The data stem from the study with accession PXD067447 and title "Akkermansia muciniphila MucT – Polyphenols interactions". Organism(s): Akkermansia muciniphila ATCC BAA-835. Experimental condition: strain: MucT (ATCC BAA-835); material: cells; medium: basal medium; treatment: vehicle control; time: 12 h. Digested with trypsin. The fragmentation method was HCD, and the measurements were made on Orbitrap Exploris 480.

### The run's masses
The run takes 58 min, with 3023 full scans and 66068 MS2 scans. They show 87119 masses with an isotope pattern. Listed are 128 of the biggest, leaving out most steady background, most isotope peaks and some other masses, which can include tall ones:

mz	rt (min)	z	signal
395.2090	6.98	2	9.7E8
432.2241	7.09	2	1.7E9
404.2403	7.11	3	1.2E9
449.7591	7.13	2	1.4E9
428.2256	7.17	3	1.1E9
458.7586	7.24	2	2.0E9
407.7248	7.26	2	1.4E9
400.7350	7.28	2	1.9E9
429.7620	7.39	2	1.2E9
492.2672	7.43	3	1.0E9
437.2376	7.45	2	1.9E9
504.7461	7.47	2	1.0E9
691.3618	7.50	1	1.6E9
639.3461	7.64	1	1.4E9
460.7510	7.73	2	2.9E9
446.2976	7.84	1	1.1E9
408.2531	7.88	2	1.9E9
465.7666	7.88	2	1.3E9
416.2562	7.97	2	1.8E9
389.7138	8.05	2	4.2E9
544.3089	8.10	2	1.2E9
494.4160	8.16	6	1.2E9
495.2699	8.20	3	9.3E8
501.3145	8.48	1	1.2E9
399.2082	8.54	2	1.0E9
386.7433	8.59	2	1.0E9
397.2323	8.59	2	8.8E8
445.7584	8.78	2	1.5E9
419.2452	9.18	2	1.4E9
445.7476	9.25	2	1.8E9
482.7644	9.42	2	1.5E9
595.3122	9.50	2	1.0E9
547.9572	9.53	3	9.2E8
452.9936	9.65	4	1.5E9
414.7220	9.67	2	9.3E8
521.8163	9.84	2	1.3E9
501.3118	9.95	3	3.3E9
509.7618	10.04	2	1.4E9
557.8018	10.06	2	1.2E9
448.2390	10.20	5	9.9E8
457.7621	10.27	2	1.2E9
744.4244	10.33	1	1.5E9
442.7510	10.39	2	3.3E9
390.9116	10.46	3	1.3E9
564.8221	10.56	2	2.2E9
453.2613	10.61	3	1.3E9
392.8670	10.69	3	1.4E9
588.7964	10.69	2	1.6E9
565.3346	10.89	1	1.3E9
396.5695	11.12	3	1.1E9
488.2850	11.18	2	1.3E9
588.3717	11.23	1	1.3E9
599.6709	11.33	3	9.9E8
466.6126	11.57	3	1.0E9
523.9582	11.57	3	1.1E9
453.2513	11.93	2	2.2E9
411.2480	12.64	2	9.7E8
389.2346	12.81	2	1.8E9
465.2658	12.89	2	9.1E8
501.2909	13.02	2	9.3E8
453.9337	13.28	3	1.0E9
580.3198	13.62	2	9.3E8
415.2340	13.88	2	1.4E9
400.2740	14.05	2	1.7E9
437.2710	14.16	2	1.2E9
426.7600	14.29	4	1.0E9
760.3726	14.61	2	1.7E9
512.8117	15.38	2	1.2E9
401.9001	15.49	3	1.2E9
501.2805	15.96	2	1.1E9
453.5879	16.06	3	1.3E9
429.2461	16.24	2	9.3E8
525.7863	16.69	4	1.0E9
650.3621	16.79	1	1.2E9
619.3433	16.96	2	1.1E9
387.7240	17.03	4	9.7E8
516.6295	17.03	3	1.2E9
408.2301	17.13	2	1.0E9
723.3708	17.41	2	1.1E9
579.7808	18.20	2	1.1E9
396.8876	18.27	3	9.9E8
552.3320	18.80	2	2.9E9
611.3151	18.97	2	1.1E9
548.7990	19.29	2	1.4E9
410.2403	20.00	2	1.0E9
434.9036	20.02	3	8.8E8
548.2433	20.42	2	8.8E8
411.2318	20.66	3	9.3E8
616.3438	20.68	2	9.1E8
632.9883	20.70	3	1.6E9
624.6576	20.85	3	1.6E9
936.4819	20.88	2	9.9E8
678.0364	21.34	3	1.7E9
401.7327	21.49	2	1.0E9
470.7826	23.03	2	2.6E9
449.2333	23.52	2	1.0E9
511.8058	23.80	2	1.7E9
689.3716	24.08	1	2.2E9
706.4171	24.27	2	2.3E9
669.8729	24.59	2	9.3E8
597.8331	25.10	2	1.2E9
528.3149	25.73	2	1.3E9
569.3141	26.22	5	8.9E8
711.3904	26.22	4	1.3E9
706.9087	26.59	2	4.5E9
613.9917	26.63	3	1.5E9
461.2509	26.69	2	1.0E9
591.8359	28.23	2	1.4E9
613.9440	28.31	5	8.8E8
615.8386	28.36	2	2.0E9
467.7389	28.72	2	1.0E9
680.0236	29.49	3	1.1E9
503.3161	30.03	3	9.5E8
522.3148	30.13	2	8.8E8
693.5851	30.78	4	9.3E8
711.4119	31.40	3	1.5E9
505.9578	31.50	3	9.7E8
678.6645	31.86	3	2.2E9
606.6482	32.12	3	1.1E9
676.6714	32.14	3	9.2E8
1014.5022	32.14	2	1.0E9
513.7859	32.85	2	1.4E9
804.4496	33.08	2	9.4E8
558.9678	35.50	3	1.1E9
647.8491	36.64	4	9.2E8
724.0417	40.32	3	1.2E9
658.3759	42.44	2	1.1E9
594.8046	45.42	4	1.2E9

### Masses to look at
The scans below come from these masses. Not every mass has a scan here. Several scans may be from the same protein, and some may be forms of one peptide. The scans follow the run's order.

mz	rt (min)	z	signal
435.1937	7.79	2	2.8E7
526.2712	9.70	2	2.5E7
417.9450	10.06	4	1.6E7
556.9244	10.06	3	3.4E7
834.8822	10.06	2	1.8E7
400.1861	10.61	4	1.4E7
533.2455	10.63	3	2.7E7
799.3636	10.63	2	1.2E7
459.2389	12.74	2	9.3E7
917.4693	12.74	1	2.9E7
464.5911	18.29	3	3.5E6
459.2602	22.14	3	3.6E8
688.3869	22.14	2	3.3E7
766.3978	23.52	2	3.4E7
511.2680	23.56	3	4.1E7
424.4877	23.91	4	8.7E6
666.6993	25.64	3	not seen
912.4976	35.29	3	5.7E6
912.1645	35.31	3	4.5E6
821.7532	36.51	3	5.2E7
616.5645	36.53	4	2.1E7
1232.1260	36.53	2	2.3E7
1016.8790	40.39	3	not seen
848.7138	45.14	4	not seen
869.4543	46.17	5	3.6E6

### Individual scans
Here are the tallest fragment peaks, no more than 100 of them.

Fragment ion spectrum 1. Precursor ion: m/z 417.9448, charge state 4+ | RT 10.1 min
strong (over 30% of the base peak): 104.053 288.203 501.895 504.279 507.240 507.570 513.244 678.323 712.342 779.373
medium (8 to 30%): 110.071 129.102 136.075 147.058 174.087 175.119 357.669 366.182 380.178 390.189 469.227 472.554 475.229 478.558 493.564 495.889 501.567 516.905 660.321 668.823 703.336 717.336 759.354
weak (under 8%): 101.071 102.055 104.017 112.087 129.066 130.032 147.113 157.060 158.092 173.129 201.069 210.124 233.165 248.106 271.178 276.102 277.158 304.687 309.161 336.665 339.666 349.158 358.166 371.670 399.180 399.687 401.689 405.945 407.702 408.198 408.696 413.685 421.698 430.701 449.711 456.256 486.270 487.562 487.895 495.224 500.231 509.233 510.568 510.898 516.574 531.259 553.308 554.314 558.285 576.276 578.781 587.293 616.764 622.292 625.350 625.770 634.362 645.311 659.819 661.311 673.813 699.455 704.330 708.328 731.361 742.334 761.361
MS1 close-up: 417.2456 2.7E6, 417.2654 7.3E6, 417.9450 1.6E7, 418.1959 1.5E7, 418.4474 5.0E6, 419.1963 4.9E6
Sequence: MNSYRTHTC[Propionamide]SELR [fairly confident, 90%]
Protein: Aspartate--tRNA(Asp/Asn) ligase (aspS, B2UKU7)
Peak labels: 102.055 immonium E | 104.053 immonium M | 110.071 immonium H | 112.087 immonium R-NH3 | 136.075 immonium Y | 158.092 y1-NH3 | 175.119 y1 | 248.106 int(TC[Propionamide]-CO) | 271.178 y2-NH3 | 276.102 int(TC[Propionamide]) | 288.203 y2 | 339.666 y5²⁺ | 390.189 y6²⁺ | 413.685 precursor-NH3⁴⁺ | 449.711 y7-H2O²⁺ | 475.229 y11³⁺ | 486.270 y4-H2O | 500.231 y8-H2O²⁺ | 504.279 y4 | 513.244 y12³⁺ | 578.781 y9-NH3²⁺ | 587.293 y9²⁺ | 659.819 y10-H2O²⁺ | 660.321 y5-H2O | 668.823 y10²⁺ | 678.323 y5 | 703.336 y11-H2O²⁺ | 712.342 y11²⁺ | 761.361 y6-H2O | 779.373 y6

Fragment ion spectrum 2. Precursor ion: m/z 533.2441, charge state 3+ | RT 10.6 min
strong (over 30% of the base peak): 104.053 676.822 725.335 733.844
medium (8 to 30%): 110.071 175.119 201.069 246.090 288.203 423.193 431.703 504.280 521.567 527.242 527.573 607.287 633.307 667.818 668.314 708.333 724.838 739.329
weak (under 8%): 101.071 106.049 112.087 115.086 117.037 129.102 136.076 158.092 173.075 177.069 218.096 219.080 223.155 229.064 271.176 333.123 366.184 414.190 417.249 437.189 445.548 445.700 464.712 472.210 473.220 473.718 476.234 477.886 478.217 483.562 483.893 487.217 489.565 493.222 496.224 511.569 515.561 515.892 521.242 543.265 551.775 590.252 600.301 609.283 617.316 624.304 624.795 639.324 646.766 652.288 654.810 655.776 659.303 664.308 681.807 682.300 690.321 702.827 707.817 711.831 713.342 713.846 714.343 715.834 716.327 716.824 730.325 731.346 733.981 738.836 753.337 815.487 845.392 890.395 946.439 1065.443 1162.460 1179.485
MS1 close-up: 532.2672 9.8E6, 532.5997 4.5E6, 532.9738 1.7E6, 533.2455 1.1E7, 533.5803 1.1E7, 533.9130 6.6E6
Against scan 1, this peptide measures about 71.04 Da lighter. Recurring here: scan 1's y1, y2 and y4. Shifted by that mass, divided by the ion's charge: scan 1's y5 to 607.287, y6 to 708.333, y9²⁺ to 551.775, y10²⁺ to 633.307, y11²⁺ to 676.822.
Sequence: MNSYRTHTCSELR [confident, 99%]
Protein: Aspartate--tRNA(Asp/Asn) ligase (aspS, B2UKU7)
Peak labels: 104.053 immonium M | 110.071 immonium H | 112.087 immonium R-NH3 | 136.076 immonium Y | 158.092 y1-NH3 | 175.119 y1 | 218.096 a2 | 229.064 b2-NH3 | 246.090 b2 | 271.176 y2-NH3 | 288.203 y2 | 333.123 b3 | 417.249 y3 | 437.189 b7-NH3²⁺ | 445.700 b7²⁺ | 487.217 b8-H2O²⁺ | 489.565 y12³⁺ | 496.224 b8²⁺ | 504.280 y4 | 527.242 precursor-H2O³⁺ | 527.573 precursor-NH3³⁺ | 543.265 y9-NH3²⁺ | 551.775 y9²⁺ | 607.287 y5 | 624.304 y10-H2O²⁺ | 624.795 y10-NH3²⁺ | 633.307 y10²⁺ | 646.766 b11-H2O²⁺ | 652.288 b5 | 667.818 y11-H2O²⁺ | 668.314 y11-NH3²⁺ | 676.822 y11²⁺ | 690.321 y6-H2O | 708.333 y6 | 724.838 y12-H2O²⁺ | 725.335 y12-NH3²⁺ | 733.844 y12²⁺ | 753.337 b6 | 845.392 y7 | 890.395 b7 | 946.439 y8

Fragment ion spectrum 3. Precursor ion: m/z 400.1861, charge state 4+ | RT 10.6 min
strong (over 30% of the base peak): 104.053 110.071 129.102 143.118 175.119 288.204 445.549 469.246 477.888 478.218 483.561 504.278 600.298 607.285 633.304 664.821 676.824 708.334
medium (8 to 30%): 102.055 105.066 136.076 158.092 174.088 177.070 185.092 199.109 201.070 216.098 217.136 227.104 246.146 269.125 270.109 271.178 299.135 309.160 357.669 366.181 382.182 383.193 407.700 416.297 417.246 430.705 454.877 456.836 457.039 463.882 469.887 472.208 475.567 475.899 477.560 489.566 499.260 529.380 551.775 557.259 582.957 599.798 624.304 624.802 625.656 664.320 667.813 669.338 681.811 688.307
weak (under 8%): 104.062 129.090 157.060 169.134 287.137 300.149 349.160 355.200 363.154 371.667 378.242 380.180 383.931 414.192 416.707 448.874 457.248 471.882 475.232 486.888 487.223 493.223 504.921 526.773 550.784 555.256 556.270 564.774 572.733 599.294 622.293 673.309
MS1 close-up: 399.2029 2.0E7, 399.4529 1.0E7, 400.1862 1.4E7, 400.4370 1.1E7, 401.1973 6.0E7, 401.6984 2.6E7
The same neutral mass as scan 2, at another charge and at about the same time. Recurring here: that scan's y3, y4, y5, y6, y9²⁺, y10²⁺, y11²⁺ and y12³⁺.
Sequence: MNSYRTHTCSELR [confident, 99%]
Protein: Aspartate--tRNA(Asp/Asn) ligase (aspS, B2UKU7)
Peak labels: 102.055 immonium E | 104.053 immonium M | 110.071 immonium H | 136.076 immonium Y | 158.092 y1-NH3 | 175.119 y1 | 271.178 y2-NH3 | 288.204 y2 | 414.192 y7-H2O²⁺ | 417.246 y3 | 487.223 b8-H2O²⁺ | 489.566 y12³⁺ | 504.278 y4 | 551.775 y9²⁺ | 607.285 y5 | 624.304 y10-H2O²⁺ | 624.802 y10-H2O²⁺ 13C | 633.304 y10²⁺ | 667.813 y11-H2O²⁺ | 676.824 y11²⁺ | 708.334 y6

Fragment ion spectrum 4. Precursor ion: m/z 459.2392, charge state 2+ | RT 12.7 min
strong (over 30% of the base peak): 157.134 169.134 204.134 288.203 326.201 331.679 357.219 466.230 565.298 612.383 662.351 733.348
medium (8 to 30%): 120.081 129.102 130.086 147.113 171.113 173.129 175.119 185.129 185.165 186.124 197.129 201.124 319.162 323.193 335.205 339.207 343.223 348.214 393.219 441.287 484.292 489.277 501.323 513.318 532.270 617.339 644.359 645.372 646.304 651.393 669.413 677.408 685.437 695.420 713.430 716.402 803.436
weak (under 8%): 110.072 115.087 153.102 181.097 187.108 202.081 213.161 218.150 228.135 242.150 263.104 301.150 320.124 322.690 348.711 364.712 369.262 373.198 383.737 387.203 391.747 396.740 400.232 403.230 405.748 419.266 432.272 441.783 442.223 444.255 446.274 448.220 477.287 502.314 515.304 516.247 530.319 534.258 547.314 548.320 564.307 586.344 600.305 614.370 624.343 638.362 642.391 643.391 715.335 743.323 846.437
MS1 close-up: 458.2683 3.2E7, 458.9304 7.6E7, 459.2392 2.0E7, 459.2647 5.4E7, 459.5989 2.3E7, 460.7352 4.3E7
Sequence: ALSNEDLR [confident, 99%]
Protein: Aspartate--tRNA(Asp/Asn) ligase (aspS, B2UKU7)
Peak labels: 157.134 a2 | 175.119 y1 | 185.129 b2 | 288.203 y2 | 403.230 y3 | 532.270 y4 | 646.304 y5 | 715.335 y6-H2O | 733.348 y6 | 846.437 y7
Another precursor seems to contribute: VIRDKTPVFDGK, 3+, precursor 458.93. Ions: 147.113 y1 | 204.134 y2 | 213.161 b2 | 319.162 y3 | 369.262 b3 | 466.230 y4 | 565.298 y5 | 612.383 b5 | 662.351 y6 | 713.430 b6

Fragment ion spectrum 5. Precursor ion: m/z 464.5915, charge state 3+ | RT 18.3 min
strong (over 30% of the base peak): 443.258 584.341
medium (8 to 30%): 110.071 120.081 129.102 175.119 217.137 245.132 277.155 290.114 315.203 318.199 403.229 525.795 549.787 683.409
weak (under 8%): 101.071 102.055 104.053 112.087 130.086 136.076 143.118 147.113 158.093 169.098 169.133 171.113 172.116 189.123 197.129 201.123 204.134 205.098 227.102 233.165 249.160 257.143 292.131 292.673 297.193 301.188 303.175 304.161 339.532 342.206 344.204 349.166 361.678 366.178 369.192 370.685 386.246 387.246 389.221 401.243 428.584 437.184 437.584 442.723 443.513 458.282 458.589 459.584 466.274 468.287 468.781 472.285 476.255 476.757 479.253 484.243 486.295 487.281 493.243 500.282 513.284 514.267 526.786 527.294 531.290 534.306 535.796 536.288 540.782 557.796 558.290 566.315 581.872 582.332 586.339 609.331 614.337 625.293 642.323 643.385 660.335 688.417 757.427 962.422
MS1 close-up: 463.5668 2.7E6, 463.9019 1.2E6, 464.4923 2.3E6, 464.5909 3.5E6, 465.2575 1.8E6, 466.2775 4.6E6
Sequence: FLDLRRPTM[Oxidation]AR [leaning, 80%]
Protein: Aspartate--tRNA(Asp/Asn) ligase (aspS, B2UKU7), if the peptide is right
Peak labels: 104.053 immonium M | 112.087 immonium R-NH3 | 120.081 immonium F | 158.093 y1-NH3 | 175.119 y1 | 233.165 a2 | 339.532 y8³⁺ | 401.243 b6²⁺ | 443.258 precursor-CH4SO³⁺ | 458.589 precursor-H2O³⁺ | 500.282 b8²⁺ | 527.294 y5-CH4SO | 557.796 y9-NH3²⁺ | 566.315 y9²⁺ | 609.331 b10²⁺ | 614.337 y10-NH3²⁺
Another precursor seems to contribute: MIVPTAPAK, 2+, precursor 464.27. Ions: 147.113 y1 | 245.132 b2 | 315.203 y3 | 344.204 b3 | 584.341 y6 | 683.409 y7

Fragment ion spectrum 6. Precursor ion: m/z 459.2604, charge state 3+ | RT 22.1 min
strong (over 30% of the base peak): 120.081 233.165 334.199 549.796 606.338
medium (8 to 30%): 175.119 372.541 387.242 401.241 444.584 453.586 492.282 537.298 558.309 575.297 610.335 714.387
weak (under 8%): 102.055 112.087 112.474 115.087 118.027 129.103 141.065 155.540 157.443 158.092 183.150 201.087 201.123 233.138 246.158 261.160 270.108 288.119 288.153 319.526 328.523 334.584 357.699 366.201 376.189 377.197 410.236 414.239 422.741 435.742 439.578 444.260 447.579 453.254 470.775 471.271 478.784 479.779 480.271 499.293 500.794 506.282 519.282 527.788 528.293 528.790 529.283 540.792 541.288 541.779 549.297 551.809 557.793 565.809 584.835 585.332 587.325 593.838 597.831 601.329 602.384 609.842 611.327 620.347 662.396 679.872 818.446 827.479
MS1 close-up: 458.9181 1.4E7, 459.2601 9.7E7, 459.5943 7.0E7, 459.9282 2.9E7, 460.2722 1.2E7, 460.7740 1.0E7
Sequence: FLDLRRPTMAR [confident, 99%]
Protein: Aspartate--tRNA(Asp/Asn) ligase (aspS, B2UKU7)
Peak labels: 112.087 immonium R-NH3 | 120.081 immonium F | 158.092 y1-NH3 | 175.119 y1 | 233.165 a2 | 246.158 y2 | 261.160 b2 | 288.153 y5²⁺ | 334.199 y8³⁺ | 366.201 y6²⁺ | 372.541 y9³⁺ | 376.189 b3 | 377.197 y3 | 401.241 b6²⁺ | 410.236 y10³⁺ | 435.742 y7-NH3²⁺ | 453.254 precursor-H2O³⁺ | 453.586 precursor-NH3³⁺ | 492.282 y8-NH3²⁺ | 500.794 y8²⁺ | 549.297 y9-H2O²⁺ | 549.796 y9-NH3²⁺ | 558.309 y9²⁺ | 565.809 b9²⁺ | 575.297 y5 | 601.329 b10²⁺ | 606.338 y10-NH3²⁺

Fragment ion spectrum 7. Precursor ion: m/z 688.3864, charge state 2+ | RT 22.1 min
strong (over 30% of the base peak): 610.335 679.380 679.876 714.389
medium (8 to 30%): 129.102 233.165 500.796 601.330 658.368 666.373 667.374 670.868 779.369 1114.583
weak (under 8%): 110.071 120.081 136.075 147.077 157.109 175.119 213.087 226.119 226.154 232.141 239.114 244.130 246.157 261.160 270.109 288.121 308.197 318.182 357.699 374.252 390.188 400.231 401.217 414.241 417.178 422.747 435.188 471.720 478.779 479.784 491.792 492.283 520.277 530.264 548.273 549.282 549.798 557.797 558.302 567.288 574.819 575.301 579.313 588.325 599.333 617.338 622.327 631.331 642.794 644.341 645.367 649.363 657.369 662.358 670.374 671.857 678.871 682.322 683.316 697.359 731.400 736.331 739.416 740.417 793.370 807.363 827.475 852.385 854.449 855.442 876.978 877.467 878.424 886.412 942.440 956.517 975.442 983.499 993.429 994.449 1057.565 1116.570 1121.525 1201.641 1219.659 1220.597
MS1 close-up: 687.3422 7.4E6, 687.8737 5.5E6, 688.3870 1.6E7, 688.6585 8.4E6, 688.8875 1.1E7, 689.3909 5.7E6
The same neutral mass as scan 6, at another charge and at about the same time. The peaks in common include scan 6's b2, b10²⁺, y1, y2, y5, y8²⁺ and y9²⁺.
Sequence: FLDLRRPTMAR [confident, 99%]
Protein: Aspartate--tRNA(Asp/Asn) ligase (aspS, B2UKU7)
Peak labels: 120.081 immonium F | 157.109 y1-H2O | 175.119 y1 | 233.165 a2 | 246.157 y2 | 261.160 b2 | 491.792 y8-H2O²⁺ | 492.283 y8-NH3²⁺ | 500.796 y8²⁺ | 549.798 y9-NH3²⁺ | 558.302 y9²⁺ | 575.301 y5 | 601.330 b10²⁺ | 645.367 b5 | 679.380 precursor-H2O²⁺ | 679.876 precursor-NH3²⁺ | 731.400 y6 | 1201.641 b10
Another precursor seems to contribute: KYWEEAADKYPDTAYGR, 3+, precursor 688.33. Ions: 232.141 y2 | 567.288 y5 | 736.331 b5 | 779.369 y7 | 807.363 b6 | 993.429 b8 | 1121.525 b9

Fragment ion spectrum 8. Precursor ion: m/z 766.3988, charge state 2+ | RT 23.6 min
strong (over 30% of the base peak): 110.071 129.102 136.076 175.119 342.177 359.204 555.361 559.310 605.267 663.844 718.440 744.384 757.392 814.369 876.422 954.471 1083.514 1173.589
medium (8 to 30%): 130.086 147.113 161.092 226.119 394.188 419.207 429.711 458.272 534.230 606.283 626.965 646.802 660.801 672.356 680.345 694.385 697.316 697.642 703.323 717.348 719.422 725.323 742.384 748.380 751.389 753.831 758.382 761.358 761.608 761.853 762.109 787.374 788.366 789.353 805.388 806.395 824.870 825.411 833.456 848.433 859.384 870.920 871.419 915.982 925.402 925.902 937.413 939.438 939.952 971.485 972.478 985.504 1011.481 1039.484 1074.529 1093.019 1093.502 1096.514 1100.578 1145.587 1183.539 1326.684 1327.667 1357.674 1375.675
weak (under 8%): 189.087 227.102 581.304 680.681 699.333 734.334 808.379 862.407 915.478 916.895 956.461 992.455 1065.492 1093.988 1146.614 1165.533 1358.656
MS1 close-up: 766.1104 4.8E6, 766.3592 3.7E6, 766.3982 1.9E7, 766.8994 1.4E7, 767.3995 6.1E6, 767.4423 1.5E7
Sequence: STPEGARDFLVPSR [confident, 99%]
Protein: Aspartate--tRNA(Asp/Asn) ligase (aspS, B2UKU7)
Peak labels: 161.092 a2 | 175.119 y1 | 189.087 b2 | 342.177 y3-NH3 | 359.204 y3 | 458.272 y4 | 559.310 y10²⁺ | 663.844 y12-NH3²⁺ | 672.356 y12²⁺ | 757.392 precursor-H2O²⁺ | 814.369 b8 | 833.456 y7 | 1074.529 b10 | 1100.578 y10-NH3 | 1173.589 b11 | 1326.684 y12-NH3 | 1357.674 b13
Another precursor seems to contribute: RFDDALSAYGSHEGAASNKEEMLRYDK, 4+, precursor 765.86. Ions: 147.113 y1 | 419.207 b3 | 534.230 b4 | 581.304 y4 | 605.267 b5 | 694.385 y5 | 805.388 b7 | 876.422 b8 | 954.471 y7 | 1039.484 b9 | 1083.514 y8 | 1183.539 b11

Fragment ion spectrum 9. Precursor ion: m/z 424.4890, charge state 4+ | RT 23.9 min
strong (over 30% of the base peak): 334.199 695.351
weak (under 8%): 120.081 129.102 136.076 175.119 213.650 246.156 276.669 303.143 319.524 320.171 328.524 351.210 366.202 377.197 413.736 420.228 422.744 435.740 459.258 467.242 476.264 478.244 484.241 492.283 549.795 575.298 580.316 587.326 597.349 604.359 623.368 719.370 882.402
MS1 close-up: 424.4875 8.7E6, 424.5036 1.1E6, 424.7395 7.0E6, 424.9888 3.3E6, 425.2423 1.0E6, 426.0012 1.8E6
Compared with scan 6, the neutral mass is about 319.17 Da heavier. Shared peaks include that scan's y1, y2, y3, y5, y6²⁺ and y8³⁺. Moved by the same mass: scan 6's b3 to 695.351 (b5 here).
Sequence: YRFLDLRRPTMAR [confident, 99%]
Protein: Aspartate--tRNA(Asp/Asn) ligase (aspS, B2UKU7)
Peak labels: 120.081 immonium F | 136.076 immonium Y | 175.119 y1 | 246.156 y2 | 303.143 b2-NH3 | 320.171 b2 | 334.199 y8³⁺ | 366.202 y6²⁺ | 377.197 y3 | 420.228 precursor-NH3⁴⁺ | 435.740 y7-NH3²⁺ | 459.258 y11³⁺ | 467.242 b3 | 478.244 y4 | 492.283 y8-NH3²⁺ | 549.795 y9-NH3²⁺ | 575.298 y5 | 695.351 b5

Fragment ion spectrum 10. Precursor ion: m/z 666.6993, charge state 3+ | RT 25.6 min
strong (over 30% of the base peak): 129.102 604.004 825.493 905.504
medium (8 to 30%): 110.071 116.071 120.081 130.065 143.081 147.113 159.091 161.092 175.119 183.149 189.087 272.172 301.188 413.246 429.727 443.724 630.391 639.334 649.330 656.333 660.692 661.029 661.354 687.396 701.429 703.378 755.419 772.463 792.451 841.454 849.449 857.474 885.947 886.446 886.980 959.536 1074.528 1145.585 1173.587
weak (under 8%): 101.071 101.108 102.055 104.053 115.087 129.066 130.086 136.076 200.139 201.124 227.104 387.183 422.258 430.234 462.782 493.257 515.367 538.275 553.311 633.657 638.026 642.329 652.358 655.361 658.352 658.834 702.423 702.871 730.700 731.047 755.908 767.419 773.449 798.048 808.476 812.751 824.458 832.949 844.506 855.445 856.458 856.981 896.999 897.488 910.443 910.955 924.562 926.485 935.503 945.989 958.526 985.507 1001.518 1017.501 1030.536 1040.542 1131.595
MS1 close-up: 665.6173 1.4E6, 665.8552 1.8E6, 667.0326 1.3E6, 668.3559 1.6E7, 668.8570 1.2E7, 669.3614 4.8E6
Relative to scan 8, this peptide measures about 466.29 Da heavier. The peaks in common include that scan's b2, b10 and b11. Moved by the same mass, divided by the ion's charge: that scan's y3 to 825.493 (y8 here), y4 to 924.562 (y9 here), y10²⁺ to 792.451 (y15²⁺ here), y12²⁺ to 905.504 (y17²⁺ here).
Sequence: STPEGARDFLVPSRLAPGK [fairly confident, 90%]
Protein: Aspartate--tRNA(Asp/Asn) ligase (aspS, B2UKU7)
Peak labels: 101.108 immonium K | 102.055 immonium E | 120.081 immonium F | 129.102 y1-H2O | 130.086 y1-NH3 | 147.113 y1 | 161.092 a2 | 189.087 b2 | 301.188 y3 | 413.246 y8²⁺ | 462.782 y9²⁺ | 604.004 y17³⁺ | 660.692 precursor-H2O³⁺ | 661.029 precursor-NH3³⁺ | 755.419 y14-NH3²⁺ | 792.451 y15²⁺ | 808.476 y8-NH3 | 825.493 y8 | 849.449 b16²⁺ | 856.981 y16²⁺ | 896.999 y17-NH3²⁺ | 905.504 y17²⁺ | 924.562 y9 | 926.485 b18²⁺ | 1074.528 b10 | 1173.587 b11
Another precursor seems to contribute: KVVEQSTEDIKASTWDAAADKVIR, 4+, precursor 665.85. Ions: 175.119 y1 | 515.367 y4 | 630.391 y5 | 701.429 y6 | 772.463 y7 | 958.526 y9

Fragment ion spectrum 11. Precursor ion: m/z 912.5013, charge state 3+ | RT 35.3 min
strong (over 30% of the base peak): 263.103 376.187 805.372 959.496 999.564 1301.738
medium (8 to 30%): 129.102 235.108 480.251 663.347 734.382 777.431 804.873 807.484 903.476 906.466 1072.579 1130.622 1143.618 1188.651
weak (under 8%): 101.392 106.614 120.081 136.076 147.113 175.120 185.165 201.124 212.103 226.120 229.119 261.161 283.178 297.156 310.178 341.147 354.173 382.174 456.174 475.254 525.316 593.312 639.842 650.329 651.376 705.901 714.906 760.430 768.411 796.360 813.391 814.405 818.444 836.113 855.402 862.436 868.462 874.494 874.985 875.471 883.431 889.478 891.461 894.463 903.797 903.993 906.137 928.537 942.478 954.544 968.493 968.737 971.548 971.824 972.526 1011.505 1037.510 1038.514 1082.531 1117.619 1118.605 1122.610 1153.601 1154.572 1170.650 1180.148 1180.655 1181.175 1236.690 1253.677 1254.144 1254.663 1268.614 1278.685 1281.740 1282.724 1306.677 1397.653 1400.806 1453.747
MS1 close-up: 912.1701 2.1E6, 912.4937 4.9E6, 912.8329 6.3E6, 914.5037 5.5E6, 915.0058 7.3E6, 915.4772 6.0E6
Sequence: DFLVPSRLAPGKFYALPQAPQQYK picked at isotope +1 [confident, 99%]
Protein: Aspartate--tRNA(Asp/Asn) ligase (aspS, B2UKU7)
Peak labels: 120.081 immonium F | 129.102 y1-H2O | 136.076 immonium Y | 147.113 y1 | 226.120 int(PQ) | 235.108 a2 | 261.161 int(FL) | 263.103 b2 | 283.178 int(PGK) | 297.156 int(PQA) | 310.178 y2 | 376.187 b3 | 382.174 int(FYA) | 475.254 b4 | 480.251 y8²⁺ | 525.316 int(PSRLA) | 593.312 int(PGKFY) | 650.329 int(PQAPQQ) | 663.347 y5 | 705.901 b13-H2O²⁺ | 714.906 b13²⁺ | 734.382 y6 | 862.436 y7 | 868.462 y15²⁺ | 903.993 y16²⁺ | 928.537 b8 | 942.478 y8-NH3 | 959.496 y8 | 999.564 b9 | 1072.579 y9 | 1130.622 y20²⁺ | 1143.618 y10 | 1180.148 y21²⁺ | 1180.655 y21²⁺ 13C | 1236.690 y22²⁺ | 1281.740 b12 | 1306.677 y11 | 1453.747 y12

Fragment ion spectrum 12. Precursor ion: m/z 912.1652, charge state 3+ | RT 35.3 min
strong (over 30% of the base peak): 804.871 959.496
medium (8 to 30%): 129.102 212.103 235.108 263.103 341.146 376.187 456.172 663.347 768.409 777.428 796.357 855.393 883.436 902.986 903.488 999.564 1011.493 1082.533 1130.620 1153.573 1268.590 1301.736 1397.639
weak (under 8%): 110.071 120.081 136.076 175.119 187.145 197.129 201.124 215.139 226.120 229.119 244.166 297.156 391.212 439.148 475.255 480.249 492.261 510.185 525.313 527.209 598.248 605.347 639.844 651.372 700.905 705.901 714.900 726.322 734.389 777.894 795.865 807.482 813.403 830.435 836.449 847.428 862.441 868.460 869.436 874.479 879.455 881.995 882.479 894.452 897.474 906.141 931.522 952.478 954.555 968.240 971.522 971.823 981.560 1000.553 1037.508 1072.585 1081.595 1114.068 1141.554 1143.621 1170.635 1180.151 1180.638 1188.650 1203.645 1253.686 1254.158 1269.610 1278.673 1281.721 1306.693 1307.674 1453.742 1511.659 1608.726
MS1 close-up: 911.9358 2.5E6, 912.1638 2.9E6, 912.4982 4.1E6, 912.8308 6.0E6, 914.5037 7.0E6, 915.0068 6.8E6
Sequence: DFLVPSRLAPGKFYALPQAPQQYK [confident, 99%]
Protein: Aspartate--tRNA(Asp/Asn) ligase (aspS, B2UKU7)
Peak labels: 120.081 immonium F | 129.102 y1-H2O | 136.076 immonium Y | 226.120 int(APG) | 235.108 a2 | 263.103 b2 | 297.156 int(PQA) | 376.187 b3 | 475.255 b4 | 480.249 y8²⁺ | 525.313 int(PSRLA) | 663.347 y5 | 705.901 b13-H2O²⁺ | 714.900 b13²⁺ | 734.389 y6 | 862.441 y7 | 868.460 y15²⁺ | 906.141 precursor-H2O³⁺ | 959.496 y8 | 981.560 b9-H2O | 999.564 b9 | 1072.585 y9 | 1130.620 y20²⁺ | 1143.621 y10 | 1180.151 y21²⁺ | 1281.721 b12 | 1301.736 y23-NH3²⁺ | 1306.693 y11 | 1453.742 y12
Another precursor seems to contribute: ITPNEDAAQDYLTCLR, 2+, precursor 911.94. Ions: 175.119 y1 | 215.139 b2 | 391.212 y3 | 492.261 y4 | 605.347 y5 | 768.409 y6 | 883.436 y7 | 1011.493 y8 | 1082.533 y9 | 1153.573 y10 | 1268.590 y11 | 1397.639 y12 | 1608.726 y14

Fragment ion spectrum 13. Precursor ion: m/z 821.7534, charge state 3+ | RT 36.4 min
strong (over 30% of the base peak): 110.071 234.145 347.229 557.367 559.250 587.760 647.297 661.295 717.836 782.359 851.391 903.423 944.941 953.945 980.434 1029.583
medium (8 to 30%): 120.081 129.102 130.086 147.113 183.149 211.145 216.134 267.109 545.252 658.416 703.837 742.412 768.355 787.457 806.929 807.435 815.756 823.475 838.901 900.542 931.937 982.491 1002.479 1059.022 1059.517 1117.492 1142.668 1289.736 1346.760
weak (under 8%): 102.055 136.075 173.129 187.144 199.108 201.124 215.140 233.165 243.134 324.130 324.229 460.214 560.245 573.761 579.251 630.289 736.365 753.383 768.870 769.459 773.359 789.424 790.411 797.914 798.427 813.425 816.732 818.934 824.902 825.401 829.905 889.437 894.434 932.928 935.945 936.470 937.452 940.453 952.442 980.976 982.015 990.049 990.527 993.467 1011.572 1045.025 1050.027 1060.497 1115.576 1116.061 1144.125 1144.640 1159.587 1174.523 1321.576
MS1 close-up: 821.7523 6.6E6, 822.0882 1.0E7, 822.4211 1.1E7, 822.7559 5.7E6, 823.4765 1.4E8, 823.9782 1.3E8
Sequence: STRDYLDEHGFLEIETPILSK [confident, 99%]
Protein: Aspartate--tRNA(Asp/Asn) ligase (aspS, B2UKU7)
Peak labels: 102.055 immonium E | 110.071 immonium H | 120.081 immonium F | 129.102 y1-H2O | 130.086 y1-NH3 | 136.075 immonium Y | 147.113 y1 | 173.129 int(LS-CO) | 183.149 int(PI-CO) | 199.108 int(TP) | 201.124 int(LS) | 211.145 int(PI) | 215.140 int(LE-CO) | 216.134 y2-H2O | 234.145 y2 | 243.134 int(LE) | 267.109 int(EH) | 324.130 int(EHG) | 324.229 int(PIL) | 347.229 y3 | 460.214 b4 | 557.367 y5 | 559.250 b9²⁺ | 579.251 b10-NH3²⁺ | 587.760 b10²⁺ | 658.416 y6 | 661.295 b11²⁺ | 717.836 b12²⁺ | 736.365 b6 | 742.412 y13²⁺ | 773.359 b13-H2O²⁺ | 782.359 b13²⁺ | 787.457 y7 | 798.427 y14-NH3²⁺ | 806.929 y14²⁺ | 807.435 y14²⁺ 13C | 815.756 precursor-H2O³⁺ | 838.901 b14²⁺ | 851.391 b7 | 900.542 y8 | 903.423 b15²⁺ | 944.941 b16-H2O²⁺ | 952.442 a8 | 953.945 b16²⁺ | 980.434 b8 | 993.467 b17-H2O²⁺ | 1002.479 b17²⁺ | 1011.572 y9-H2O | 1029.583 y9 | 1059.022 b18²⁺ | 1059.517 b18²⁺ 13C | 1117.492 b9 | 1142.668 y10 | 1174.523 b10 | 1289.736 y11 | 1321.576 b11 | 1346.760 y12

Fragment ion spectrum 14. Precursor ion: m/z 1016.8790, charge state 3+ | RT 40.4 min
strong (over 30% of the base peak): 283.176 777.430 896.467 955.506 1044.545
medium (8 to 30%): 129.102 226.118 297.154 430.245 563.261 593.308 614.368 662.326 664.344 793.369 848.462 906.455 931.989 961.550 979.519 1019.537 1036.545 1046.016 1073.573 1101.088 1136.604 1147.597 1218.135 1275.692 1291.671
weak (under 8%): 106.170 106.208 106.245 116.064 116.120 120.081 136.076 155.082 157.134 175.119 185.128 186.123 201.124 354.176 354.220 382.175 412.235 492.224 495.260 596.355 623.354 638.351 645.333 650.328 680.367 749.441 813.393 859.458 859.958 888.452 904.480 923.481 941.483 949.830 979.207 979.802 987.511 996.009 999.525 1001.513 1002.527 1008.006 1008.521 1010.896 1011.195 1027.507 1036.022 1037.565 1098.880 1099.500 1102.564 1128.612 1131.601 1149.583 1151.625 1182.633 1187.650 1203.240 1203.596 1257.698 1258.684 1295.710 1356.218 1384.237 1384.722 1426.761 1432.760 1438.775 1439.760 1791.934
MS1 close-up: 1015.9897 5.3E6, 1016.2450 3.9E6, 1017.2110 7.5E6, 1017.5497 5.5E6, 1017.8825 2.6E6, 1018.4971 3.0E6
Sequence: LAPGKFYALPQAPQQYKQLLMVAGMER [confident, 99%]
Protein: Aspartate--tRNA(Asp/Asn) ligase (aspS, B2UKU7)
Peak labels: 120.081 immonium F | 136.076 immonium Y | 155.082 int(PG) | 157.134 a2 | 175.119 y1 | 185.128 b2 | 186.123 int(GK) | 226.118 int(PQ) | 283.176 int(PGK) | 297.154 int(PQA) | 354.176 int(PQQ) | 382.175 int(FYA) | 430.245 int(PGKF) | 492.224 y4 | 495.260 int(FYAL) | 563.261 y5 | 593.308 int(PGKFY) | 596.355 b6-H2O | 614.368 b6 | 638.351 y11²⁺ | 645.333 int(PQQYK) | 650.328 int(PQAPQQ) | 662.326 y6 | 664.344 int(PGKFYA) | 749.441 a7 | 777.430 b7 | 793.369 y7 | 848.462 b8 | 888.452 y8-H2O | 896.467 y15²⁺ | 906.455 y8 | 923.481 y16-NH3²⁺ | 931.989 y16²⁺ | 955.506 y25³⁺ | 961.550 b9 | 987.511 y17-NH3²⁺ | 996.009 y17²⁺ | 1011.195 precursor-NH3³⁺ | 1019.537 y9 | 1036.022 y18-NH3²⁺ | 1044.545 y18²⁺ | 1101.088 y19²⁺ | 1136.604 y20²⁺ | 1147.597 y10 | 1218.135 y21²⁺ | 1257.698 b12 | 1275.692 y11 | 1291.671 y22²⁺ | 1384.237 y24²⁺ | 1432.760 y25²⁺ | 1438.775 y12 | 1791.934 y15

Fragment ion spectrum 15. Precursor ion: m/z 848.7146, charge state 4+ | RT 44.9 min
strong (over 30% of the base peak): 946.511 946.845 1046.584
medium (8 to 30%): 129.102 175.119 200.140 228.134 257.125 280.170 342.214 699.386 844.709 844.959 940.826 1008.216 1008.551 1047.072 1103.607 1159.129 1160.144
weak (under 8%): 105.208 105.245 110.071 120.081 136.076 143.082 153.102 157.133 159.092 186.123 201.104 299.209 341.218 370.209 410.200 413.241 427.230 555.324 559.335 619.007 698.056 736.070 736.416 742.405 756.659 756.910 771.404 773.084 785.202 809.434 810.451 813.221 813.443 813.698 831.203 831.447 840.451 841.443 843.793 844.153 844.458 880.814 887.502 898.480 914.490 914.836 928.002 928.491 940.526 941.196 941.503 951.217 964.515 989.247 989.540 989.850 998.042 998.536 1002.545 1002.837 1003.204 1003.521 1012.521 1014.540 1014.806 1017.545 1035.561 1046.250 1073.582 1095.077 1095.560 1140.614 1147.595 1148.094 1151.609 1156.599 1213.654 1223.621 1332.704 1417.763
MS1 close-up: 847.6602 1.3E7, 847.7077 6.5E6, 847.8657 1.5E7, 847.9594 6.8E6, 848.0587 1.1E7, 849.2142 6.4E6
Sequence: AANIGKPTTLIGWVDSVRDHGGVIFIDLRDR [fairly confident, 90%]
Protein: Aspartate--tRNA(Asp/Asn) ligase (aspS, B2UKU7)
Peak labels: 110.071 immonium H | 120.081 immonium F | 143.082 b2 | 159.092 immonium W | 175.119 y1 | 257.125 b3 | 280.170 y4²⁺ | 299.209 int(IGK) | 342.214 a4 | 370.209 b4 | 410.200 b5-NH3 | 413.241 int(PTTL) | 427.230 b5 | 555.324 b6 | 559.335 y4 | 619.007 y16³⁺ | 699.386 y12²⁺ | 771.404 y20³⁺ | 844.458 precursor-NH3⁴⁺ | 844.709 precursor-NH3⁴⁺ 13C | 844.959 precursor-NH3⁴⁺ 13C2 | 928.002 y16²⁺ | 940.526 b18²⁺ | 946.511 y25³⁺ | 946.845 y25³⁺ 13C | 998.042 b19²⁺ | 998.536 b19²⁺ 13C | 1008.216 y27³⁺ | 1008.551 y27³⁺ 13C | 1095.077 b21²⁺ | 1147.595 y20-H2O²⁺ | 1148.094 y20-NH3²⁺ | 1156.599 y20²⁺

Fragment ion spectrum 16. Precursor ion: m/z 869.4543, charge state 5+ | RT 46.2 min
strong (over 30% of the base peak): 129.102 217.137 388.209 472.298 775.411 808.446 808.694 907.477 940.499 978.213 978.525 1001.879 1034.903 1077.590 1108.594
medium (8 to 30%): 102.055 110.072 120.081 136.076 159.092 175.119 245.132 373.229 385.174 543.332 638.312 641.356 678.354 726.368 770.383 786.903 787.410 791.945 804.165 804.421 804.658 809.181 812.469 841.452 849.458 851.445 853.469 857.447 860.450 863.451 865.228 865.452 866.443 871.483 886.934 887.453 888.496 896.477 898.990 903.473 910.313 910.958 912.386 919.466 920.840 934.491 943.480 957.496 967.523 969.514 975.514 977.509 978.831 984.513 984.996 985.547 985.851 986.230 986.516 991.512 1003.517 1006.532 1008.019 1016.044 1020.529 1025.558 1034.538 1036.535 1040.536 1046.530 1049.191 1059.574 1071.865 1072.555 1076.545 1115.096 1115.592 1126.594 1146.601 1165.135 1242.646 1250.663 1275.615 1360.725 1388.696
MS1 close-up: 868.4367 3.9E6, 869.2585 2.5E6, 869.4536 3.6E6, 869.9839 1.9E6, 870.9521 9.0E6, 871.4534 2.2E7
Sequence: LKTDTVDTTNADLPTGEIEVSADTLNVINKADVLPFQLDR picked at isotope +1 [leaning, 75%] / LKTDTVDTTNADLPTGEIEVSADTLN[Deamidated]VINKADVLPFQLDR [doubtful, 10%] / LKTDTVDTTNADLPTGEIEVSADTLNVIN[Deamidated]KADVLPFQLDR [doubtful, 5%]
The 1 Da shift has two readings: isotope or deamidation.
Protein: Aspartate--tRNA(Asp/Asn) ligase (aspS, B2UKU7)
Peak labels, taking the likeliest candidate: 102.055 immonium E | 120.081 immonium F | 175.119 y1 | 388.209 y6²⁺ | 638.312 b12²⁺ | 641.356 b6-NH3 | 678.354 y5 | 775.411 y6 | 871.483 y15²⁺ | 886.934 b17²⁺ | 888.496 y7 | 943.480 b18²⁺ | 957.496 b9-H2O | 975.514 b9 | 1115.096 y20²⁺ | 1115.592 y20²⁺ 13C | 1275.615 b12 | 1388.696 b13

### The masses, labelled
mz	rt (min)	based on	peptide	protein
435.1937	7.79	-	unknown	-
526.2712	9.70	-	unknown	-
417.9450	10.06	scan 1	MNSYRTHTC[Propionamide]SELR	aspS
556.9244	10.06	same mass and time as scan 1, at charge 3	MNSYRTHTC[Propionamide]SELR	aspS
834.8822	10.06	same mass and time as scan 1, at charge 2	MNSYRTHTC[Propionamide]SELR	aspS
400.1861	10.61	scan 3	MNSYRTHTCSELR	aspS
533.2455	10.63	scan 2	MNSYRTHTCSELR	aspS
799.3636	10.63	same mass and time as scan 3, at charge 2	MNSYRTHTCSELR	aspS
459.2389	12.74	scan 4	ALSNEDLR	aspS
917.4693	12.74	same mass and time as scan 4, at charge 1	ALSNEDLR	aspS
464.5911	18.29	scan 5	FLDLRRPTM[Oxidation]AR (uncertain)	aspS, if the peptide is right
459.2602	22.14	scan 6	FLDLRRPTMAR	aspS
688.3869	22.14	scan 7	FLDLRRPTMAR	aspS
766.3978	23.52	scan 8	STPEGARDFLVPSR	aspS
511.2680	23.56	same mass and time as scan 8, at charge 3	STPEGARDFLVPSR	aspS
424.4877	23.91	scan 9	YRFLDLRRPTMAR	aspS
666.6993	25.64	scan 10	STPEGARDFLVPSRLAPGK	aspS
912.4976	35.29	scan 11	DFLVPSRLAPGKFYALPQAPQQYK picked at isotope +1	aspS
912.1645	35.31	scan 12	DFLVPSRLAPGKFYALPQAPQQYK	aspS
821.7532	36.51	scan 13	STRDYLDEHGFLEIETPILSK	aspS
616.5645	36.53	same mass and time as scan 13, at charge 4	STRDYLDEHGFLEIETPILSK	aspS
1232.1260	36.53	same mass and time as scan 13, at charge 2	STRDYLDEHGFLEIETPILSK	aspS
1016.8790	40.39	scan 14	LAPGKFYALPQAPQQYKQLLMVAGMER	aspS
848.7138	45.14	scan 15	AANIGKPTTLIGWVDSVRDHGGVIFIDLRDR	aspS
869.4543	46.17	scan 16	LKTDTVDTTNADLPTGEIEVSADTLNVINKADVLPFQLDR picked at isotope +1 (uncertain)	aspS

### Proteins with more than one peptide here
- Scans 1, 2, 3, 4, 6, 7, 8, 9, 10, 11, 12, 13, 14, 15 and 16: 11 peptides of Aspartate--tRNA(Asp/Asn) ligase (aspS, B2UKU7). These scans cover residues 1-44, 83-130, 133-145 and 156-217 of its 597 residues. Scan 5 may belong here too.